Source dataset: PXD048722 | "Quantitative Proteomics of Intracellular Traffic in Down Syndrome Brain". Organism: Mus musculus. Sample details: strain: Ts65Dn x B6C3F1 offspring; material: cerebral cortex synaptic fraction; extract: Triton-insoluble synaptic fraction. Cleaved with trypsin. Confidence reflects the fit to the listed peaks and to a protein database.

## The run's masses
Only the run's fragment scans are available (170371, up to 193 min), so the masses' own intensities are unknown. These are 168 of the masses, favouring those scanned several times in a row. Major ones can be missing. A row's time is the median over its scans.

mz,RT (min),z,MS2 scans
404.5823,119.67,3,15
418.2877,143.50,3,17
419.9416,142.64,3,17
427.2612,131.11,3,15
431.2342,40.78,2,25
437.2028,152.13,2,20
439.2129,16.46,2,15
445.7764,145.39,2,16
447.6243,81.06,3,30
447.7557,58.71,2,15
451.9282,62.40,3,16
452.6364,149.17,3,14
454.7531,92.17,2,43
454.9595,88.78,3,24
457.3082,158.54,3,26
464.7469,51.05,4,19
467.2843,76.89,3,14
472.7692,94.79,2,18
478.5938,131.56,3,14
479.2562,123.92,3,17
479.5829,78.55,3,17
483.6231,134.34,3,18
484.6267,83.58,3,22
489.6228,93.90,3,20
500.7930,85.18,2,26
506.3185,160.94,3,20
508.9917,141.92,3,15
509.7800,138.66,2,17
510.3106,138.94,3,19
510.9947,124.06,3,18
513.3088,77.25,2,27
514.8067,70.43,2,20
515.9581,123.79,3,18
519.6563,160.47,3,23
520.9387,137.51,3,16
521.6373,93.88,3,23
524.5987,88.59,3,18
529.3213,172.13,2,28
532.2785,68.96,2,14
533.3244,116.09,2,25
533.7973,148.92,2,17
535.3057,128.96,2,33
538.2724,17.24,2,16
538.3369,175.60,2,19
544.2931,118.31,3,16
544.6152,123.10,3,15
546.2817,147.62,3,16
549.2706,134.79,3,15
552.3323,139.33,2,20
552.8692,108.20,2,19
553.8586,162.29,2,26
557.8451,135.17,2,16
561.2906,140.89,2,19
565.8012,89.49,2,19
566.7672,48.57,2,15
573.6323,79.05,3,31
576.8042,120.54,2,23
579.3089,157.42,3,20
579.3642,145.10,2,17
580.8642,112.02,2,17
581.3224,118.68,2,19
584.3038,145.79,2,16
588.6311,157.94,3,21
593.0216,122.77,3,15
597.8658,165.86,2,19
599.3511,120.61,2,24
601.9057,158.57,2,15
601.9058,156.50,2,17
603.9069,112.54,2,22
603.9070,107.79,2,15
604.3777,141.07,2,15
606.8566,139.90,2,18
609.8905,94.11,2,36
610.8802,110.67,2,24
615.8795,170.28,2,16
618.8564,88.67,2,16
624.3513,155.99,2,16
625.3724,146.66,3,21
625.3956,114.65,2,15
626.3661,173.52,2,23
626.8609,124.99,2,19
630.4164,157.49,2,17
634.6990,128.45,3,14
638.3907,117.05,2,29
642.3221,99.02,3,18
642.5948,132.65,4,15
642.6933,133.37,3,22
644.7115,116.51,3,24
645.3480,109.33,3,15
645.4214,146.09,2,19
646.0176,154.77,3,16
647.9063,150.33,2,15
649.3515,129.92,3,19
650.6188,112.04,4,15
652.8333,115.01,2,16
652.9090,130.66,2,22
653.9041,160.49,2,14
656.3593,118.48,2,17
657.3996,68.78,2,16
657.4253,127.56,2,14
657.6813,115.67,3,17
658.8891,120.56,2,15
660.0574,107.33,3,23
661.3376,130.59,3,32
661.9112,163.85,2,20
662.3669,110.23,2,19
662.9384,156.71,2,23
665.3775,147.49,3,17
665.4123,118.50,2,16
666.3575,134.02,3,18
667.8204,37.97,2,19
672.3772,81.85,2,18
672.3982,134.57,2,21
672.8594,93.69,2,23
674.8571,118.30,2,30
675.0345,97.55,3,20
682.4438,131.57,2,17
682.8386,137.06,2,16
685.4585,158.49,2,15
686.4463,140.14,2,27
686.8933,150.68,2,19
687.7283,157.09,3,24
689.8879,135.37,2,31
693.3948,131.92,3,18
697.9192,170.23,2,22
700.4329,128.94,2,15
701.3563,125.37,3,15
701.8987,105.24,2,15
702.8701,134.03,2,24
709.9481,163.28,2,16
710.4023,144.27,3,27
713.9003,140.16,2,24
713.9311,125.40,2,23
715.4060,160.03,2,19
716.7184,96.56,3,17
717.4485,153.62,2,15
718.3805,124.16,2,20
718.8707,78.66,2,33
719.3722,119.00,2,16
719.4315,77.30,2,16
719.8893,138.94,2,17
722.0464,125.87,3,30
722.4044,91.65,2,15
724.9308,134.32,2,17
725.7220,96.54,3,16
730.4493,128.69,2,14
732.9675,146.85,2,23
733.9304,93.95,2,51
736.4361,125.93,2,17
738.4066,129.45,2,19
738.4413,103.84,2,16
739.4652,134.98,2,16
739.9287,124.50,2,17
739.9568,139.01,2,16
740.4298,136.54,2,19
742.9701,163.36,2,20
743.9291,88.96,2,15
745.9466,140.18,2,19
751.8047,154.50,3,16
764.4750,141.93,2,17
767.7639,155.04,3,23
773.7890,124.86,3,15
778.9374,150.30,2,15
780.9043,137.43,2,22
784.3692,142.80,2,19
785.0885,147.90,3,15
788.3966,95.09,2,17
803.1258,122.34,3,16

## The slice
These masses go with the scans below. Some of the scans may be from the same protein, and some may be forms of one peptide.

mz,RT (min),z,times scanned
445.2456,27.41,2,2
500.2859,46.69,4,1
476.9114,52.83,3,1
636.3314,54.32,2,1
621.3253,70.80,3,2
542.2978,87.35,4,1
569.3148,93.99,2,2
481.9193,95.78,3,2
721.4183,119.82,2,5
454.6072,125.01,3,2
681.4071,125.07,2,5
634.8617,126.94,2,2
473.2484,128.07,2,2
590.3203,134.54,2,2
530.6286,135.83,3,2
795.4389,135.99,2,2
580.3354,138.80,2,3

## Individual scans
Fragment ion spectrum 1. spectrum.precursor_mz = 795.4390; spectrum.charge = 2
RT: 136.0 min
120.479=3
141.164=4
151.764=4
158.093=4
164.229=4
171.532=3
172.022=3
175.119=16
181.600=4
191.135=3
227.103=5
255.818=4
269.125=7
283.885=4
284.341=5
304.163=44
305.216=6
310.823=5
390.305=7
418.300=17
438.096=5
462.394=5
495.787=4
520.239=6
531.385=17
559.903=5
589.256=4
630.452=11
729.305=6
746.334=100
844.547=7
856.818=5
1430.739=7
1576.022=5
Call: [TMTpro]-LLVVDPETDER
Match confidence: very high, 99%
Not ruled out: none
Marked peaks:
| m/z | ion |
|---|---|
| 175.119 | y1+ |
| 304.163 | y2+ |
| 520.239 | y4+ |
| 746.334 | y6+ |
| 418.300 | b1+ |
| 531.385 | b2+ |
| 630.452 | b3+ |
| 844.547 | b5+ |
| 158.093 | y1-NH3+ |
| 729.305 | y6-NH3+ |
| 390.305 | a1+ |
| 227.103 | PE internal |
| 305.216 | cleaved tag |

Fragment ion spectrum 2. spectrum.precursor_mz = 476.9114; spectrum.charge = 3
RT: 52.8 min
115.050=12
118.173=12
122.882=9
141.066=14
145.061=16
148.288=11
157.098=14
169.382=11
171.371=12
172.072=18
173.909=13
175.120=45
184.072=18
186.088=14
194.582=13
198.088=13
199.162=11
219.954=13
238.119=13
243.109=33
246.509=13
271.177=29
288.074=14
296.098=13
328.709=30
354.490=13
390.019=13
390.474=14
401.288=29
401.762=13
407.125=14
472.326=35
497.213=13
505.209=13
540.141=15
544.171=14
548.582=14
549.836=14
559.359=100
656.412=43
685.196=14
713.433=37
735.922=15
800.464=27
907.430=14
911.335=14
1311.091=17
Call: AGGGAGGSGGSGPSAILR
Match confidence: very high, 99%
Not ruled out: none
Marked peaks:
| m/z | ion |
|---|---|
| 175.120 | y1+ |
| 401.288 | y3+ |
| 472.326 | y4+ |
| 559.359 | y5+ |
| 656.412 | y6+ |
| 328.709 | y6++ |
| 713.433 | y7+ |
| 800.464 | y8+ |
| 186.088 | b3+ |
| 243.109 | b4+ |
| 271.177 | y2-NH3+ |
| 497.213 | b8-H2O+ |
| 115.050 | GG internal |
| 145.061 | GS internal |
| 172.072 | GGG internal |

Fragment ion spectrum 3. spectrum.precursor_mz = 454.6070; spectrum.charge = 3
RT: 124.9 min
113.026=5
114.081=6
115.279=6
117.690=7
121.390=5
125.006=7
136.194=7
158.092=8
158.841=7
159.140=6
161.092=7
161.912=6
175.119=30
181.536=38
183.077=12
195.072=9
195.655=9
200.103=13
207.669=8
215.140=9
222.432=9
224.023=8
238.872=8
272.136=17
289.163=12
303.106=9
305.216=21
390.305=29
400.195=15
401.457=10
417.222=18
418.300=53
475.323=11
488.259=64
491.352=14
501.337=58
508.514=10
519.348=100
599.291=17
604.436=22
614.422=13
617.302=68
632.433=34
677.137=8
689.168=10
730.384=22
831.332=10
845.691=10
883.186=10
Call: [TMTpro]-ITLLEAQNR
Match confidence: very high, 99%
Not ruled out: none
Marked peaks:
| m/z | ion |
|---|---|
| 175.119 | y1+ |
| 289.163 | y2+ |
| 417.222 | y3+ |
| 488.259 | y4+ |
| 617.302 | y5+ |
| 730.384 | y6+ |
| 418.300 | b1+ |
| 519.348 | b2+ |
| 632.433 | b3+ |
| 158.092 | y1-NH3+ |
| 272.136 | y2-NH3+ |
| 400.195 | y3-NH3+ |
| 599.291 | y5-H2O+ |
| 501.337 | b2-H2O+ |
| 614.422 | b3-H2O+ |
| 390.305 | a1+ |
| 491.352 | a2+ |
| 604.436 | a3+ |
| 200.103 | AQ internal |
| 215.140 | TL internal |
| 305.216 | cleaved tag |

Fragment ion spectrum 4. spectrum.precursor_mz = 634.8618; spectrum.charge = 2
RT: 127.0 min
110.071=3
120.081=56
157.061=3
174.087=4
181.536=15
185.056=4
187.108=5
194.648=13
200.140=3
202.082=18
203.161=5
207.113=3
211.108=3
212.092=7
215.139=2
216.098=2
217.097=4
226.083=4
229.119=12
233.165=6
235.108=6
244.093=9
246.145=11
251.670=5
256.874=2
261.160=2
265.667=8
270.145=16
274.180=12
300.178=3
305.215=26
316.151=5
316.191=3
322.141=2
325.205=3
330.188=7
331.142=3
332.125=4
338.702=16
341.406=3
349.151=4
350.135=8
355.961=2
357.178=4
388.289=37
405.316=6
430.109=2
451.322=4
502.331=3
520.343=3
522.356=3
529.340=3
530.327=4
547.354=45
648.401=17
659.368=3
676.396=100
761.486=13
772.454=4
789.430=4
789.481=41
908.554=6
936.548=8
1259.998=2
Call: K[TMTpro]NELFSNL
Match confidence: low, 60%
Not ruled out: [TMTpro]-KNELFSNL - very low, 10%
Positional isomers that this scan does not fully resolve.
Marked peaks, assuming the first:
| m/z | ion |
|---|---|
| 246.145 | y2+ |
| 547.354 | b2+ |
| 676.396 | b3+ |
| 789.481 | b4+ |
| 936.548 | b5+ |
| 229.119 | y2-NH3+ |
| 316.151 | y3-NH3+ |
| 529.340 | b2-H2O+ |
| 530.327 | b2-NH3+ |
| 659.368 | b3-NH3+ |
| 772.454 | b4-NH3+ |
| 405.316 | a1+ |
| 648.401 | a3+ |
| 761.486 | a4+ |
| 908.554 | a5+ |
| 174.087 | SN-CO internal |
| 202.082 | SN internal |
| 207.113 | FS-CO internal |
| 216.098 | NE-CO internal |
| 217.097 | FS-H2O internal |
| 226.083 | NE-H2O internal |
| 233.165 | LF-CO internal |
| 235.108 | FS internal |
| 244.093 | NE internal |
| 261.160 | LF internal |
| 331.142 | FSN-H2O internal |
| 349.151 | FSN internal |
| 357.178 | NEL internal |
| 120.081 | imm F |
| 305.215 | cleaved tag |

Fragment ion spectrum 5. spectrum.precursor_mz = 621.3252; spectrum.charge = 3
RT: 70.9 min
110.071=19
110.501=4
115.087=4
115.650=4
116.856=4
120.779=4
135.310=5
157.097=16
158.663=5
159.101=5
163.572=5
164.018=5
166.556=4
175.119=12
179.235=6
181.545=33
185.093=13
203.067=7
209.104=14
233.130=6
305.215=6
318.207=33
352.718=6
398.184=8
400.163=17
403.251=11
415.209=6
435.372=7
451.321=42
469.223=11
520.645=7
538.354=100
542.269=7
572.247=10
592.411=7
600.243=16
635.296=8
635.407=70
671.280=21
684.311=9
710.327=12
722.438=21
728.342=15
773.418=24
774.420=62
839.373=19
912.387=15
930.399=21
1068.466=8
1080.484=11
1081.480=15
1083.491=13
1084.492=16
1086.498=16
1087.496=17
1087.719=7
Call: SDPYHATTGPLSPSK[TMTpro]
Match confidence: very high, 99%
Not ruled out: none
Marked peaks:
| m/z | ion |
|---|---|
| 451.321 | y1+ |
| 538.354 | y2+ |
| 635.407 | y3+ |
| 318.207 | y3++ |
| 722.438 | y4+ |
| 203.067 | b2+ |
| 600.243 | b5+ |
| 671.280 | b6+ |
| 930.399 | b9+ |
| 352.718 | y4-H2O++ |
| 773.418 | y12-NH3++ |
| 912.387 | b9-H2O+ |
| 572.247 | a5+ |
| 157.097 | SP-CO internal |
| 185.093 | SP internal |
| 209.104 | HA internal |
| 398.184 | PYH internal |
| 469.223 | PYHA internal |
| 110.071 | imm H |
| 305.215 | cleaved tag |

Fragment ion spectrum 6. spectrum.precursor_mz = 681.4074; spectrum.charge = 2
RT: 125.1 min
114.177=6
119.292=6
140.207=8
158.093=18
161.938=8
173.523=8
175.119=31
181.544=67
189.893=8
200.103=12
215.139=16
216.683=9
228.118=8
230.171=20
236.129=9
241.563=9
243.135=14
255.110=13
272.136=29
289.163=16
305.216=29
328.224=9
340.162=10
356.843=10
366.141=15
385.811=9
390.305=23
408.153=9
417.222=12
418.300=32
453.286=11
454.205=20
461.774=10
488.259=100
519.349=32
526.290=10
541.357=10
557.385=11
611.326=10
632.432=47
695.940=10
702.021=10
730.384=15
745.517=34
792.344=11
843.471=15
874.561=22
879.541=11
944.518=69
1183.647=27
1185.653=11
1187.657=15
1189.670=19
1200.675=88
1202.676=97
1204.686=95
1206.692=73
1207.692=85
Same neutral mass as scan 3, in a different charge state and at about the same time. Shared peaks include that scan's b1+, b2+, b3+, y1+, y2+, y3+, y4+ and y6+.
Call: [TMTpro]-ITLLEAQNR
Match confidence: very high, 99%
Not ruled out: none
Marked peaks:
| m/z | ion |
|---|---|
| 175.119 | y1+ |
| 289.163 | y2+ |
| 417.222 | y3+ |
| 488.259 | y4+ |
| 730.384 | y6+ |
| 843.471 | y7+ |
| 944.518 | y8+ |
| 418.300 | b1+ |
| 519.349 | b2+ |
| 632.432 | b3+ |
| 745.517 | b4+ |
| 874.561 | b5+ |
| 158.093 | y1-NH3+ |
| 272.136 | y2-NH3+ |
| 390.305 | a1+ |
| 328.224 | TLL internal |
| 305.216 | cleaved tag |

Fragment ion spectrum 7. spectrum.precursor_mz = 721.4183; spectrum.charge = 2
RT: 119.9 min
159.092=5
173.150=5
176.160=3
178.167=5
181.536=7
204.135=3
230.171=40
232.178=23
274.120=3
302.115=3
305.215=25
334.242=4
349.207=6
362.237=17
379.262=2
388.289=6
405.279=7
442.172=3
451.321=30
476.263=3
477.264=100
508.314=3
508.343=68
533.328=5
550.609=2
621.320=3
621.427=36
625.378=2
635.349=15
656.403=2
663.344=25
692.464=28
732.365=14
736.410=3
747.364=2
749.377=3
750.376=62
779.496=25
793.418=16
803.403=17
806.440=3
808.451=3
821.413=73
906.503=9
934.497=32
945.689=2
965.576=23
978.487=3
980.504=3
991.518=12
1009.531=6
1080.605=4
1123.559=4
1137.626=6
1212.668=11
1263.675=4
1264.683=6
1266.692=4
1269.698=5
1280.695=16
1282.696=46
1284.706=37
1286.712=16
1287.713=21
Call: [TMTpro]-GDWSALGK[TMTpro]
Match confidence: very high, 99%
Not ruled out: none
Marked peaks:
| m/z | ion |
|---|---|
| 451.321 | y1+ |
| 508.343 | y2+ |
| 621.427 | y3+ |
| 692.464 | y4+ |
| 779.496 | y5+ |
| 965.576 | y6+ |
| 1080.605 | y7+ |
| 362.237 | b1+ |
| 477.264 | b2+ |
| 663.344 | b3+ |
| 750.376 | b4+ |
| 821.413 | b5+ |
| 934.497 | b6+ |
| 991.518 | b7+ |
| 732.365 | b4-H2O+ |
| 803.403 | b5-H2O+ |
| 334.242 | a1+ |
| 635.349 | a3+ |
| 793.418 | a5+ |
| 906.503 | a6+ |
| 274.120 | WS internal |
| 302.115 | DW internal |
| 159.092 | imm W |
| 305.215 | cleaved tag |

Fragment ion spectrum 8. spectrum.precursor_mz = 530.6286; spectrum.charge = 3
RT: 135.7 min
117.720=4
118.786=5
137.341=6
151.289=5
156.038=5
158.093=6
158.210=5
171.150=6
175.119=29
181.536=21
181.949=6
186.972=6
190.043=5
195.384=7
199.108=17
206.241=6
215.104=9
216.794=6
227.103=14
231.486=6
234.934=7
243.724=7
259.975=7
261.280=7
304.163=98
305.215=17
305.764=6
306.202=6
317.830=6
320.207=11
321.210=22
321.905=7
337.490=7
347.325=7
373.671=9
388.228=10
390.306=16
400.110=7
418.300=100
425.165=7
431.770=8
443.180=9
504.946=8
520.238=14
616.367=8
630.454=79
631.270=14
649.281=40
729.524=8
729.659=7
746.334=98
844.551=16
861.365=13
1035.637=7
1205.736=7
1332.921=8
The same neutral mass as scan 1, at another charge and at about the same time. Shared peaks include scan 1's b1+, b3+, b5+, y1+, y2+, y4+ and y6+.
Call: [TMTpro]-LLVVDPETDER
Match confidence: very high, 99%
Not ruled out: none
Marked peaks:
| m/z | ion |
|---|---|
| 175.119 | y1+ |
| 304.163 | y2+ |
| 520.238 | y4+ |
| 649.281 | y5+ |
| 746.334 | y6+ |
| 373.671 | y6++ |
| 861.365 | y7+ |
| 418.300 | b1+ |
| 630.454 | b3+ |
| 729.524 | b4+ |
| 844.551 | b5+ |
| 158.093 | y1-NH3+ |
| 631.270 | y5-H2O+ |
| 390.306 | a1+ |
| 199.108 | PE-CO internal |
| 215.104 | VD internal |
| 227.103 | PE internal |
| 443.180 | DPET internal |
| 305.215 | cleaved tag |

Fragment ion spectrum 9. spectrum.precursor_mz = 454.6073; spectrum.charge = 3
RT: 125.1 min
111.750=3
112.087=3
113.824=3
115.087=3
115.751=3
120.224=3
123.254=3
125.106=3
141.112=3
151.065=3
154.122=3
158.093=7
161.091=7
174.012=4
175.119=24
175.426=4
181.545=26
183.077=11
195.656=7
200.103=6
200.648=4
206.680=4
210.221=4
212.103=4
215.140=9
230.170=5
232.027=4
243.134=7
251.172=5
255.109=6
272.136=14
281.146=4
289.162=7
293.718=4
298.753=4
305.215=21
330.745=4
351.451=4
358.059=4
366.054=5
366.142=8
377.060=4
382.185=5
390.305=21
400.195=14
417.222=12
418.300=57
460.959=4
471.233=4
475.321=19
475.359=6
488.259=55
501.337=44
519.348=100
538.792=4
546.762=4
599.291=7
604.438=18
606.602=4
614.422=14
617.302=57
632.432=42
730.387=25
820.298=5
The same neutral mass as scan 6, at another charge and at about the same time. Shared peaks include scan 6's b1+, b2+, b3+, y1+, y2+, y3+, y4+ and y6+.
Call: [TMTpro]-ITLLEAQNR
Match confidence: very high, 99%
Not ruled out: none
Marked peaks:
| m/z | ion |
|---|---|
| 175.119 | y1+ |
| 289.162 | y2+ |
| 417.222 | y3+ |
| 488.259 | y4+ |
| 617.302 | y5+ |
| 730.387 | y6+ |
| 418.300 | b1+ |
| 519.348 | b2+ |
| 632.432 | b3+ |
| 158.093 | y1-NH3+ |
| 272.136 | y2-NH3+ |
| 400.195 | y3-NH3+ |
| 471.233 | y4-NH3+ |
| 599.291 | y5-H2O+ |
| 501.337 | b2-H2O+ |
| 614.422 | b3-H2O+ |
| 390.305 | a1+ |
| 604.438 | a3+ |
| 200.103 | AQ internal |
| 215.140 | TL internal |
| 243.134 | LE internal |
| 112.087 | imm R-NH3 |
| 305.215 | cleaved tag |

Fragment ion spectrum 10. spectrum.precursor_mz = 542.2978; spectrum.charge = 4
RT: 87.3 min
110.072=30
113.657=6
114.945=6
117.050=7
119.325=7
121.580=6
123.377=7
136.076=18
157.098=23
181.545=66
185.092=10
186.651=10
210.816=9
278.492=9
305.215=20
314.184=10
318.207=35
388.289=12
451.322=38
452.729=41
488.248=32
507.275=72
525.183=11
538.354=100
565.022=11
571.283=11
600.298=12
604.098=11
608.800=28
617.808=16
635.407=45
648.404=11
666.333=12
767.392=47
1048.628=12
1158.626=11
Relative to scan 5, the neutral mass is about 304.21 Da heavier. The peaks in common include scan 5's y1+, y2+, y3+ and y3++. Moved by the same mass: that scan's b2+ to 507.275.
Call: [TMTpro]-SDPYHATTGPLSPSK[TMTpro]
Match confidence: very high, 99%
Not ruled out: none
Marked peaks:
| m/z | ion |
|---|---|
| 451.322 | y1+ |
| 538.354 | y2+ |
| 635.407 | y3+ |
| 318.207 | y3++ |
| 507.275 | b2+ |
| 767.392 | b4+ |
| 452.729 | b5++ |
| 488.248 | b6++ |
| 617.808 | b9++ |
| 666.333 | b10++ |
| 608.800 | b9-H2O++ |
| 157.098 | SP-CO internal |
| 185.092 | SP internal |
| 110.072 | imm H |
| 136.076 | imm Y |
| 305.215 | cleaved tag |

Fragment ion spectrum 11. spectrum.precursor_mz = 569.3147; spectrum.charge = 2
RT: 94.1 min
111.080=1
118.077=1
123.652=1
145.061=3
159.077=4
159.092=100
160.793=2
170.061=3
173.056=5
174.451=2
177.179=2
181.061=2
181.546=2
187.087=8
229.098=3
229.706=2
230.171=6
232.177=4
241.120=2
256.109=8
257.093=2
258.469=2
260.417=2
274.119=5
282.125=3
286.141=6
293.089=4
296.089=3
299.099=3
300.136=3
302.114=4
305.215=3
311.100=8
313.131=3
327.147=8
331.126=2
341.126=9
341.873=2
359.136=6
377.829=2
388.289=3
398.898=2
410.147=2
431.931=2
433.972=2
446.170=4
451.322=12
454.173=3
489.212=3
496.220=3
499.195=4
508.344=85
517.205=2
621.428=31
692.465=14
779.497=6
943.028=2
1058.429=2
Relative to scan 7, this peptide measures about 304.21 Da lighter. Shared peaks include that scan's y1+, y2+, y3+, y4+ and y5+. Moved by the same mass: that scan's b2+ to 173.056, b3+ to 359.136, b4+ to 446.170, b5+ to 517.205.
Call: GDWSALGK[TMTpro]
Match confidence: very high, 99%
Not ruled out: none
Marked peaks:
| m/z | ion |
|---|---|
| 451.322 | y1+ |
| 508.344 | y2+ |
| 621.428 | y3+ |
| 692.465 | y4+ |
| 779.497 | y5+ |
| 173.056 | b2+ |
| 359.136 | b3+ |
| 446.170 | b4+ |
| 517.205 | b5+ |
| 341.126 | b3-H2O+ |
| 499.195 | b5-H2O+ |
| 145.061 | a2+ |
| 489.212 | a5+ |
| 159.077 | SA internal |
| 256.109 | WS-H2O internal |
| 274.119 | WS internal |
| 302.114 | DW internal |
| 159.092 | imm W |
| 305.215 | cleaved tag |

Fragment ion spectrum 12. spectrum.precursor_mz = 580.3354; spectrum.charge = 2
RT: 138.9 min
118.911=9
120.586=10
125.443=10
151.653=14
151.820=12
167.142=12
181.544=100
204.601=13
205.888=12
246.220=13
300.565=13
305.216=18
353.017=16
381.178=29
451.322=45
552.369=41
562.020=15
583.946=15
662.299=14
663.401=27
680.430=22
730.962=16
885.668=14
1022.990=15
Call: not identified

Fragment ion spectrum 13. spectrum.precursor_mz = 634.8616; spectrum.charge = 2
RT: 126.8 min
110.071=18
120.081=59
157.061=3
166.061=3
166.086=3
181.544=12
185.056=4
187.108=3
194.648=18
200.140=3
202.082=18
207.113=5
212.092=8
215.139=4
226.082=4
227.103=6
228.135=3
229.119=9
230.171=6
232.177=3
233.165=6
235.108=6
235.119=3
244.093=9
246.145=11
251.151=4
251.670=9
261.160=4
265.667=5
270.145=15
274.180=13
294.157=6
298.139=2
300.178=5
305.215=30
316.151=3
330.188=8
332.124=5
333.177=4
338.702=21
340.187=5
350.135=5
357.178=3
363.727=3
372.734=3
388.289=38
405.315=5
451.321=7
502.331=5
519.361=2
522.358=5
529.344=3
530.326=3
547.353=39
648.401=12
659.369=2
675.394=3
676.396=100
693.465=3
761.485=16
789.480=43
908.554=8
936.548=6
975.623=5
Call: K[TMTpro]NELFSNL
Match confidence: moderate, 70%
Not ruled out: [TMTpro]-KNELFSNL - very low, 5%
Positional isomers that this scan does not fully resolve.
Marked peaks, assuming the first:
| m/z | ion |
|---|---|
| 246.145 | y2+ |
| 333.177 | y3+ |
| 547.353 | b2+ |
| 676.396 | b3+ |
| 789.480 | b4+ |
| 936.548 | b5+ |
| 228.135 | y2-H2O+ |
| 229.119 | y2-NH3+ |
| 316.151 | y3-NH3+ |
| 529.344 | b2-H2O+ |
| 530.326 | b2-NH3+ |
| 659.369 | b3-NH3+ |
| 405.315 | a1+ |
| 519.361 | a2+ |
| 648.401 | a3+ |
| 761.485 | a4+ |
| 908.554 | a5+ |
| 202.082 | SN internal |
| 207.113 | FS-CO internal |
| 226.082 | NE-H2O internal |
| 233.165 | LF-CO internal |
| 235.108 | FS internal |
| 244.093 | NE internal |
| 261.160 | LF internal |
| 357.178 | NEL internal |
| 120.081 | imm F |
| 305.215 | cleaved tag |

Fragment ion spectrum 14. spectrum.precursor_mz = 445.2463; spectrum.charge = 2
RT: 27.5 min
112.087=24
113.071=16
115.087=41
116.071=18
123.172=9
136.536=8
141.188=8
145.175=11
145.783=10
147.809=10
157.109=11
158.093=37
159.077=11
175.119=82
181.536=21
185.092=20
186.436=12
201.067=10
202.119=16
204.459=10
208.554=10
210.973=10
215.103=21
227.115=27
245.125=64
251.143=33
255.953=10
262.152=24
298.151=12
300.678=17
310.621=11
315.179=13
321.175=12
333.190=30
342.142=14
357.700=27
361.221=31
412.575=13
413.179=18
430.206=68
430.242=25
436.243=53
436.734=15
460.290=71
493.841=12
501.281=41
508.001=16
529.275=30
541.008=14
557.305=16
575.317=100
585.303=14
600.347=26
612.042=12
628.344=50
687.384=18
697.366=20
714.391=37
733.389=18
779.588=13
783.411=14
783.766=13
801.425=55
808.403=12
Call: SARDVVSR
Match confidence: very high, 99%
Not ruled out: none
Marked peaks:
| m/z | ion |
|---|---|
| 175.119 | y1+ |
| 262.152 | y2+ |
| 361.221 | y3+ |
| 460.290 | y4+ |
| 575.317 | y5+ |
| 159.077 | b2+ |
| 315.179 | b3+ |
| 430.206 | b4+ |
| 529.275 | b5+ |
| 628.344 | b6+ |
| 157.109 | y1-H2O+ |
| 158.093 | y1-NH3+ |
| 245.125 | y2-NH3+ |
| 557.305 | y5-H2O+ |
| 714.391 | y6-NH3+ |
| 357.700 | y6-NH3++ |
| 298.151 | b3-NH3+ |
| 413.179 | b4-NH3+ |
| 697.366 | b7-H2O+ |
| 501.281 | a5+ |
| 600.347 | a6+ |
| 436.243 | precursor-H2O++ |
| 436.734 | precursor-NH3++ |
| 215.103 | DV internal |
| 112.087 | imm R-NH3 |

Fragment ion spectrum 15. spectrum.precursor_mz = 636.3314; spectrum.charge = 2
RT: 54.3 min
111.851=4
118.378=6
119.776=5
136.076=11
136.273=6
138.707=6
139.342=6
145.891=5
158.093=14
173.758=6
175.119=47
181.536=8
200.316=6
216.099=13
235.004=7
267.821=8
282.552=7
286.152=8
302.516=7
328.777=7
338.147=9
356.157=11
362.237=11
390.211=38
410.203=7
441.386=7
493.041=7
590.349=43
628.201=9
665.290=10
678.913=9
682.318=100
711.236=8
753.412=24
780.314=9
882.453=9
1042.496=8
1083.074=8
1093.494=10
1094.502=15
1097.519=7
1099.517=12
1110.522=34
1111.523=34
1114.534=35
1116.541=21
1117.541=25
Call: [TMTpro]-GLDYESQR
Match confidence: high, 90%
Not ruled out: none
Marked peaks:
| m/z | ion |
|---|---|
| 175.119 | y1+ |
| 390.211 | y3+ |
| 682.318 | y5+ |
| 362.237 | b1+ |
| 590.349 | b3+ |
| 753.412 | b4+ |
| 882.453 | b5+ |
| 158.093 | y1-NH3+ |
| 286.152 | y2-NH3+ |
| 665.290 | y5-NH3+ |
| 780.314 | y6-NH3+ |
| 216.099 | SQ internal |
| 136.076 | imm Y |

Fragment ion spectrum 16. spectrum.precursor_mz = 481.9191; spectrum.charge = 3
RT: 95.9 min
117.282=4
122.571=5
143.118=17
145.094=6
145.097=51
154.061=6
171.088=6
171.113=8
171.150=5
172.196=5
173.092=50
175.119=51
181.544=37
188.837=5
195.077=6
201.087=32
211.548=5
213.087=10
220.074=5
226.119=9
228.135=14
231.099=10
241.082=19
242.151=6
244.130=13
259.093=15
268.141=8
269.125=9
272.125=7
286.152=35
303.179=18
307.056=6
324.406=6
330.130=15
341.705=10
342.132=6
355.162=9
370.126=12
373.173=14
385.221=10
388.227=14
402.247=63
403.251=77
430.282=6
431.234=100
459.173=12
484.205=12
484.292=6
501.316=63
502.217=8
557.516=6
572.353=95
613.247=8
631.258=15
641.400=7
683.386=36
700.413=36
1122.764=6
Call: TAAEEELQAVVQR
Match confidence: very high, 99%
Not ruled out: none
Marked peaks:
| m/z | ion |
|---|---|
| 175.119 | y1+ |
| 303.179 | y2+ |
| 402.247 | y3+ |
| 501.316 | y4+ |
| 572.353 | y5+ |
| 700.413 | y6+ |
| 173.092 | b2+ |
| 244.130 | b3+ |
| 373.173 | b4+ |
| 502.217 | b5+ |
| 631.258 | b6+ |
| 286.152 | y2-NH3+ |
| 385.221 | y3-NH3+ |
| 484.292 | y4-NH3+ |
| 683.386 | y6-NH3+ |
| 226.119 | b3-H2O+ |
| 355.162 | b4-H2O+ |
| 484.205 | b5-H2O+ |
| 613.247 | b6-H2O+ |
| 145.097 | a2+ |
| 143.118 | AV-CO internal |
| 171.113 | AV internal |
| 201.087 | AE internal |
| 228.135 | VQ internal |
| 231.099 | EE-CO internal |
| 241.082 | EE-H2O internal |
| 242.151 | LQ internal |
| 259.093 | EE internal |
| 272.125 | AAE internal |
| 330.130 | AEE internal |
| 459.173 | AEEE internal |

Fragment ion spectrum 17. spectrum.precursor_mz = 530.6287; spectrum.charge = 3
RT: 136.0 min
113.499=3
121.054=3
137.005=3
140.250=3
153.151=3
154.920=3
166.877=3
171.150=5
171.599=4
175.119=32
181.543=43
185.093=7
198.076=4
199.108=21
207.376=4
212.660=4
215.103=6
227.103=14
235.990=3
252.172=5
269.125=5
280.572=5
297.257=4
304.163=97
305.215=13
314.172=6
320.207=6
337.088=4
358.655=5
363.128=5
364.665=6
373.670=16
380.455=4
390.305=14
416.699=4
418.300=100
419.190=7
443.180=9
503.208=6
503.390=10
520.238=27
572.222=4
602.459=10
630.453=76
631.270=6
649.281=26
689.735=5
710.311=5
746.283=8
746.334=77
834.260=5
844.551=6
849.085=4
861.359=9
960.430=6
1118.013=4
The same precursor as scan 8 and at about the same time. Recurring here: scan 8's b5+, y1+, y2+, y4+, y5+, y6+, y6++ and y7+.
Call: [TMTpro]-LLVVDPETDER
Match confidence: very high, 99%
Not ruled out: none
Marked peaks:
| m/z | ion |
|---|---|
| 175.119 | y1+ |
| 304.163 | y2+ |
| 419.190 | y3+ |
| 520.238 | y4+ |
| 649.281 | y5+ |
| 746.334 | y6+ |
| 373.670 | y6++ |
| 861.359 | y7+ |
| 960.430 | y8+ |
| 418.300 | b1+ |
| 630.453 | b3+ |
| 844.551 | b5+ |
| 503.208 | y4-NH3+ |
| 631.270 | y5-H2O+ |
| 364.665 | y6-H2O++ |
| 390.305 | a1+ |
| 503.390 | a2+ |
| 602.459 | a3+ |
| 199.108 | PE-CO internal |
| 215.103 | VD internal |
| 227.103 | PE internal |
| 314.172 | VVD internal |
| 443.180 | DPET internal |
| 572.222 | PETDE internal |
| 305.215 | cleaved tag |

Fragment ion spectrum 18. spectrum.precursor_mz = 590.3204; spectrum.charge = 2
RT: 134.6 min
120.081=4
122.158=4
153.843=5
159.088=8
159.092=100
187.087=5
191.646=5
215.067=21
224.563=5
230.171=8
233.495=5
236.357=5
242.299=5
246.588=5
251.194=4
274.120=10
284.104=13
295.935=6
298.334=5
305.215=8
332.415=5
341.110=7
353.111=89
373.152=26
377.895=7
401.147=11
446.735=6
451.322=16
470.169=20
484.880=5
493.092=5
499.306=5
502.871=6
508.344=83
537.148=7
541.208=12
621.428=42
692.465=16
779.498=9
Relative to scan 11, this peptide measures about 42.01 Da heavier. Recurring here: scan 11's y1+, y2+, y3+, y4+ and y5+. Moved by the same mass: that scan's b2+ to 215.067, b3+ to 401.147.
Call: [Acetyl]-GDWSALGK[TMTpro]
Match confidence: very high, 99%
Not ruled out: none
Marked peaks:
| m/z | ion |
|---|---|
| 451.322 | y1+ |
| 508.344 | y2+ |
| 621.428 | y3+ |
| 692.465 | y4+ |
| 779.498 | y5+ |
| 215.067 | b2+ |
| 401.147 | b3+ |
| 470.169 | b4-H2O+ |
| 541.208 | b5-H2O+ |
| 373.152 | a3+ |
| 274.120 | WS internal |
| 159.092 | imm W |
| 305.215 | cleaved tag |

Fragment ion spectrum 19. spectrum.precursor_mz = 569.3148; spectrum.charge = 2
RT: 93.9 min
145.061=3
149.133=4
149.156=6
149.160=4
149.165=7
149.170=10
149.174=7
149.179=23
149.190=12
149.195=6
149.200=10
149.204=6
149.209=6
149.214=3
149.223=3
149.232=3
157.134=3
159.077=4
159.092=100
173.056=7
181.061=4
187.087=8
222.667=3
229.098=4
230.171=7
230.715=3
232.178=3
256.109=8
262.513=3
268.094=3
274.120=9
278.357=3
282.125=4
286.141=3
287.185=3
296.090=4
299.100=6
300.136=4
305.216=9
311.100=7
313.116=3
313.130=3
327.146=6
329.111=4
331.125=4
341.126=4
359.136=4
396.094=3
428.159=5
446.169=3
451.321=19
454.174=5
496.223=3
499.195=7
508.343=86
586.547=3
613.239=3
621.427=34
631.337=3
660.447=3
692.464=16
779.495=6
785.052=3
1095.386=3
The same precursor as scan 11 and at about the same time. The peaks in common include scan 11's b2+, b3+, b4+, y1+, y2+, y3+, y4+ and y5+.
Call: GDWSALGK[TMTpro]
Match confidence: very high, 99%
Not ruled out: none
Marked peaks:
| m/z | ion |
|---|---|
| 451.321 | y1+ |
| 508.343 | y2+ |
| 621.427 | y3+ |
| 692.464 | y4+ |
| 779.495 | y5+ |
| 173.056 | b2+ |
| 359.136 | b3+ |
| 446.169 | b4+ |
| 341.126 | b3-H2O+ |
| 428.159 | b4-H2O+ |
| 499.195 | b5-H2O+ |
| 145.061 | a2+ |
| 159.077 | SA internal |
| 256.109 | WS-H2O internal |
| 274.120 | WS internal |
| 159.092 | imm W |
| 305.216 | cleaved tag |

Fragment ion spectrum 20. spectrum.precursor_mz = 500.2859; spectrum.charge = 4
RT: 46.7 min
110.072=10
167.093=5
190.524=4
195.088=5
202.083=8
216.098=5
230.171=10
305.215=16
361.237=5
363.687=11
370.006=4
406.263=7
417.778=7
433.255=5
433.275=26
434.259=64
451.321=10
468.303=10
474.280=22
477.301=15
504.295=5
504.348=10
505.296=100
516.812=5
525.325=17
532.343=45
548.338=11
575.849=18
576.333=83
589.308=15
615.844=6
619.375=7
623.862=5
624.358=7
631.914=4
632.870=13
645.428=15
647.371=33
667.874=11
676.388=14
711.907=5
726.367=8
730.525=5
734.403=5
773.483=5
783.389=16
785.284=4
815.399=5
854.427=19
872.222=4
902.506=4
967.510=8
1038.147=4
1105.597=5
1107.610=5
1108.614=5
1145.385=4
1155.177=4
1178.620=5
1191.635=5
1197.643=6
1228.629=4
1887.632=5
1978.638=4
Call: [TMTpro]-EAAASNTNTLNRK[TMTpro]
Match confidence: very high, 99%
Not ruled out: none
Marked peaks:
| m/z | ion |
|---|---|
| 451.321 | y1+ |
| 361.237 | y3++ |
| 417.778 | y4++ |
| 468.303 | y5++ |
| 525.325 | y6++ |
| 575.849 | y7++ |
| 632.870 | y8++ |
| 676.388 | y9++ |
| 711.907 | y10++ |
| 434.259 | b1+ |
| 505.296 | b2+ |
| 576.333 | b3+ |
| 647.371 | b4+ |
| 734.403 | b5+ |
| 516.812 | y6-NH3++ |
| 623.862 | y8-H2O++ |
| 624.358 | y8-NH3++ |
| 667.874 | y9-NH3++ |
| 406.263 | a1+ |
| 477.301 | a2+ |
| 548.338 | a3+ |
| 619.375 | a4+ |
| 202.083 | SN internal |
| 216.098 | NT internal |
| 305.215 | cleaved tag |

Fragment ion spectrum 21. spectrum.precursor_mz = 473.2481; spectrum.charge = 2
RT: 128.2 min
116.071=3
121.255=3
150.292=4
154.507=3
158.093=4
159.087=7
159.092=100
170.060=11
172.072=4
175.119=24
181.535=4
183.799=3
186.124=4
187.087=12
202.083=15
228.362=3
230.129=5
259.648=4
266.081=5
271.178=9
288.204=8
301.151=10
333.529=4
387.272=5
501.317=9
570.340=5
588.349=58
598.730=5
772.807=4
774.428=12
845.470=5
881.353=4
Call: no peptide assigned

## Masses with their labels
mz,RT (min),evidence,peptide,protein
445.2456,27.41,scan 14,SARDVVSR,Heatr5b
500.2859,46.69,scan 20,[TMTpro]-EAAASNTNTLNRK[TMTpro],Cacng8
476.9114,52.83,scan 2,AGGGAGGSGGSGPSAILR,Cacng8
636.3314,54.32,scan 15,[TMTpro]-GLDYESQR,Golgb1
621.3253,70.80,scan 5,SDPYHATTGPLSPSK[TMTpro],Gja1
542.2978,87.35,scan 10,[TMTpro]-SDPYHATTGPLSPSK[TMTpro],Gja1
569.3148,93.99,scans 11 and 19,GDWSALGK[TMTpro],Gja1
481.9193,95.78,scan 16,TAAEEELQAVVQR,Golgb1
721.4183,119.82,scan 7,[TMTpro]-GDWSALGK[TMTpro],Gja1
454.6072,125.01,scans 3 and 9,[TMTpro]-ITLLEAQNR,Golgb1
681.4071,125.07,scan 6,[TMTpro]-ITLLEAQNR,Golgb1
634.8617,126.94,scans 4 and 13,K[TMTpro]NELFSNL (uncertain),"Nherf1, if the peptide is right"
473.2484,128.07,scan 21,unknown,-
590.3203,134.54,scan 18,[Acetyl]-GDWSALGK[TMTpro],Gja1
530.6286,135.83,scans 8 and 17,[TMTpro]-LLVVDPETDER,Nherf1
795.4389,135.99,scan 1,[TMTpro]-LLVVDPETDER,Nherf1
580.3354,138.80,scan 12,unknown,-

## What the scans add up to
- Scans 2 and 20: 2 peptides of Voltage-dependent calcium channel gamma-8 subunit (Cacng8, Q8VHW2). These scans cover residues 244-261 and 407-419 of its 423 residues.
- Scans 3, 6, 9, 15 and 16: 3 peptides of Golgb1 protein (Golgb1, B2RWW2). These scans cover residues 516-524, 782-789 and 1078-1090 of its 3238 residues.
- Scans 5, 7, 10, 11, 18 and 19: 2 peptides of Gap junction alpha-1 protein (Gja1, P23242). These scans cover residues 2-9 and 244-258 of its 382 residues.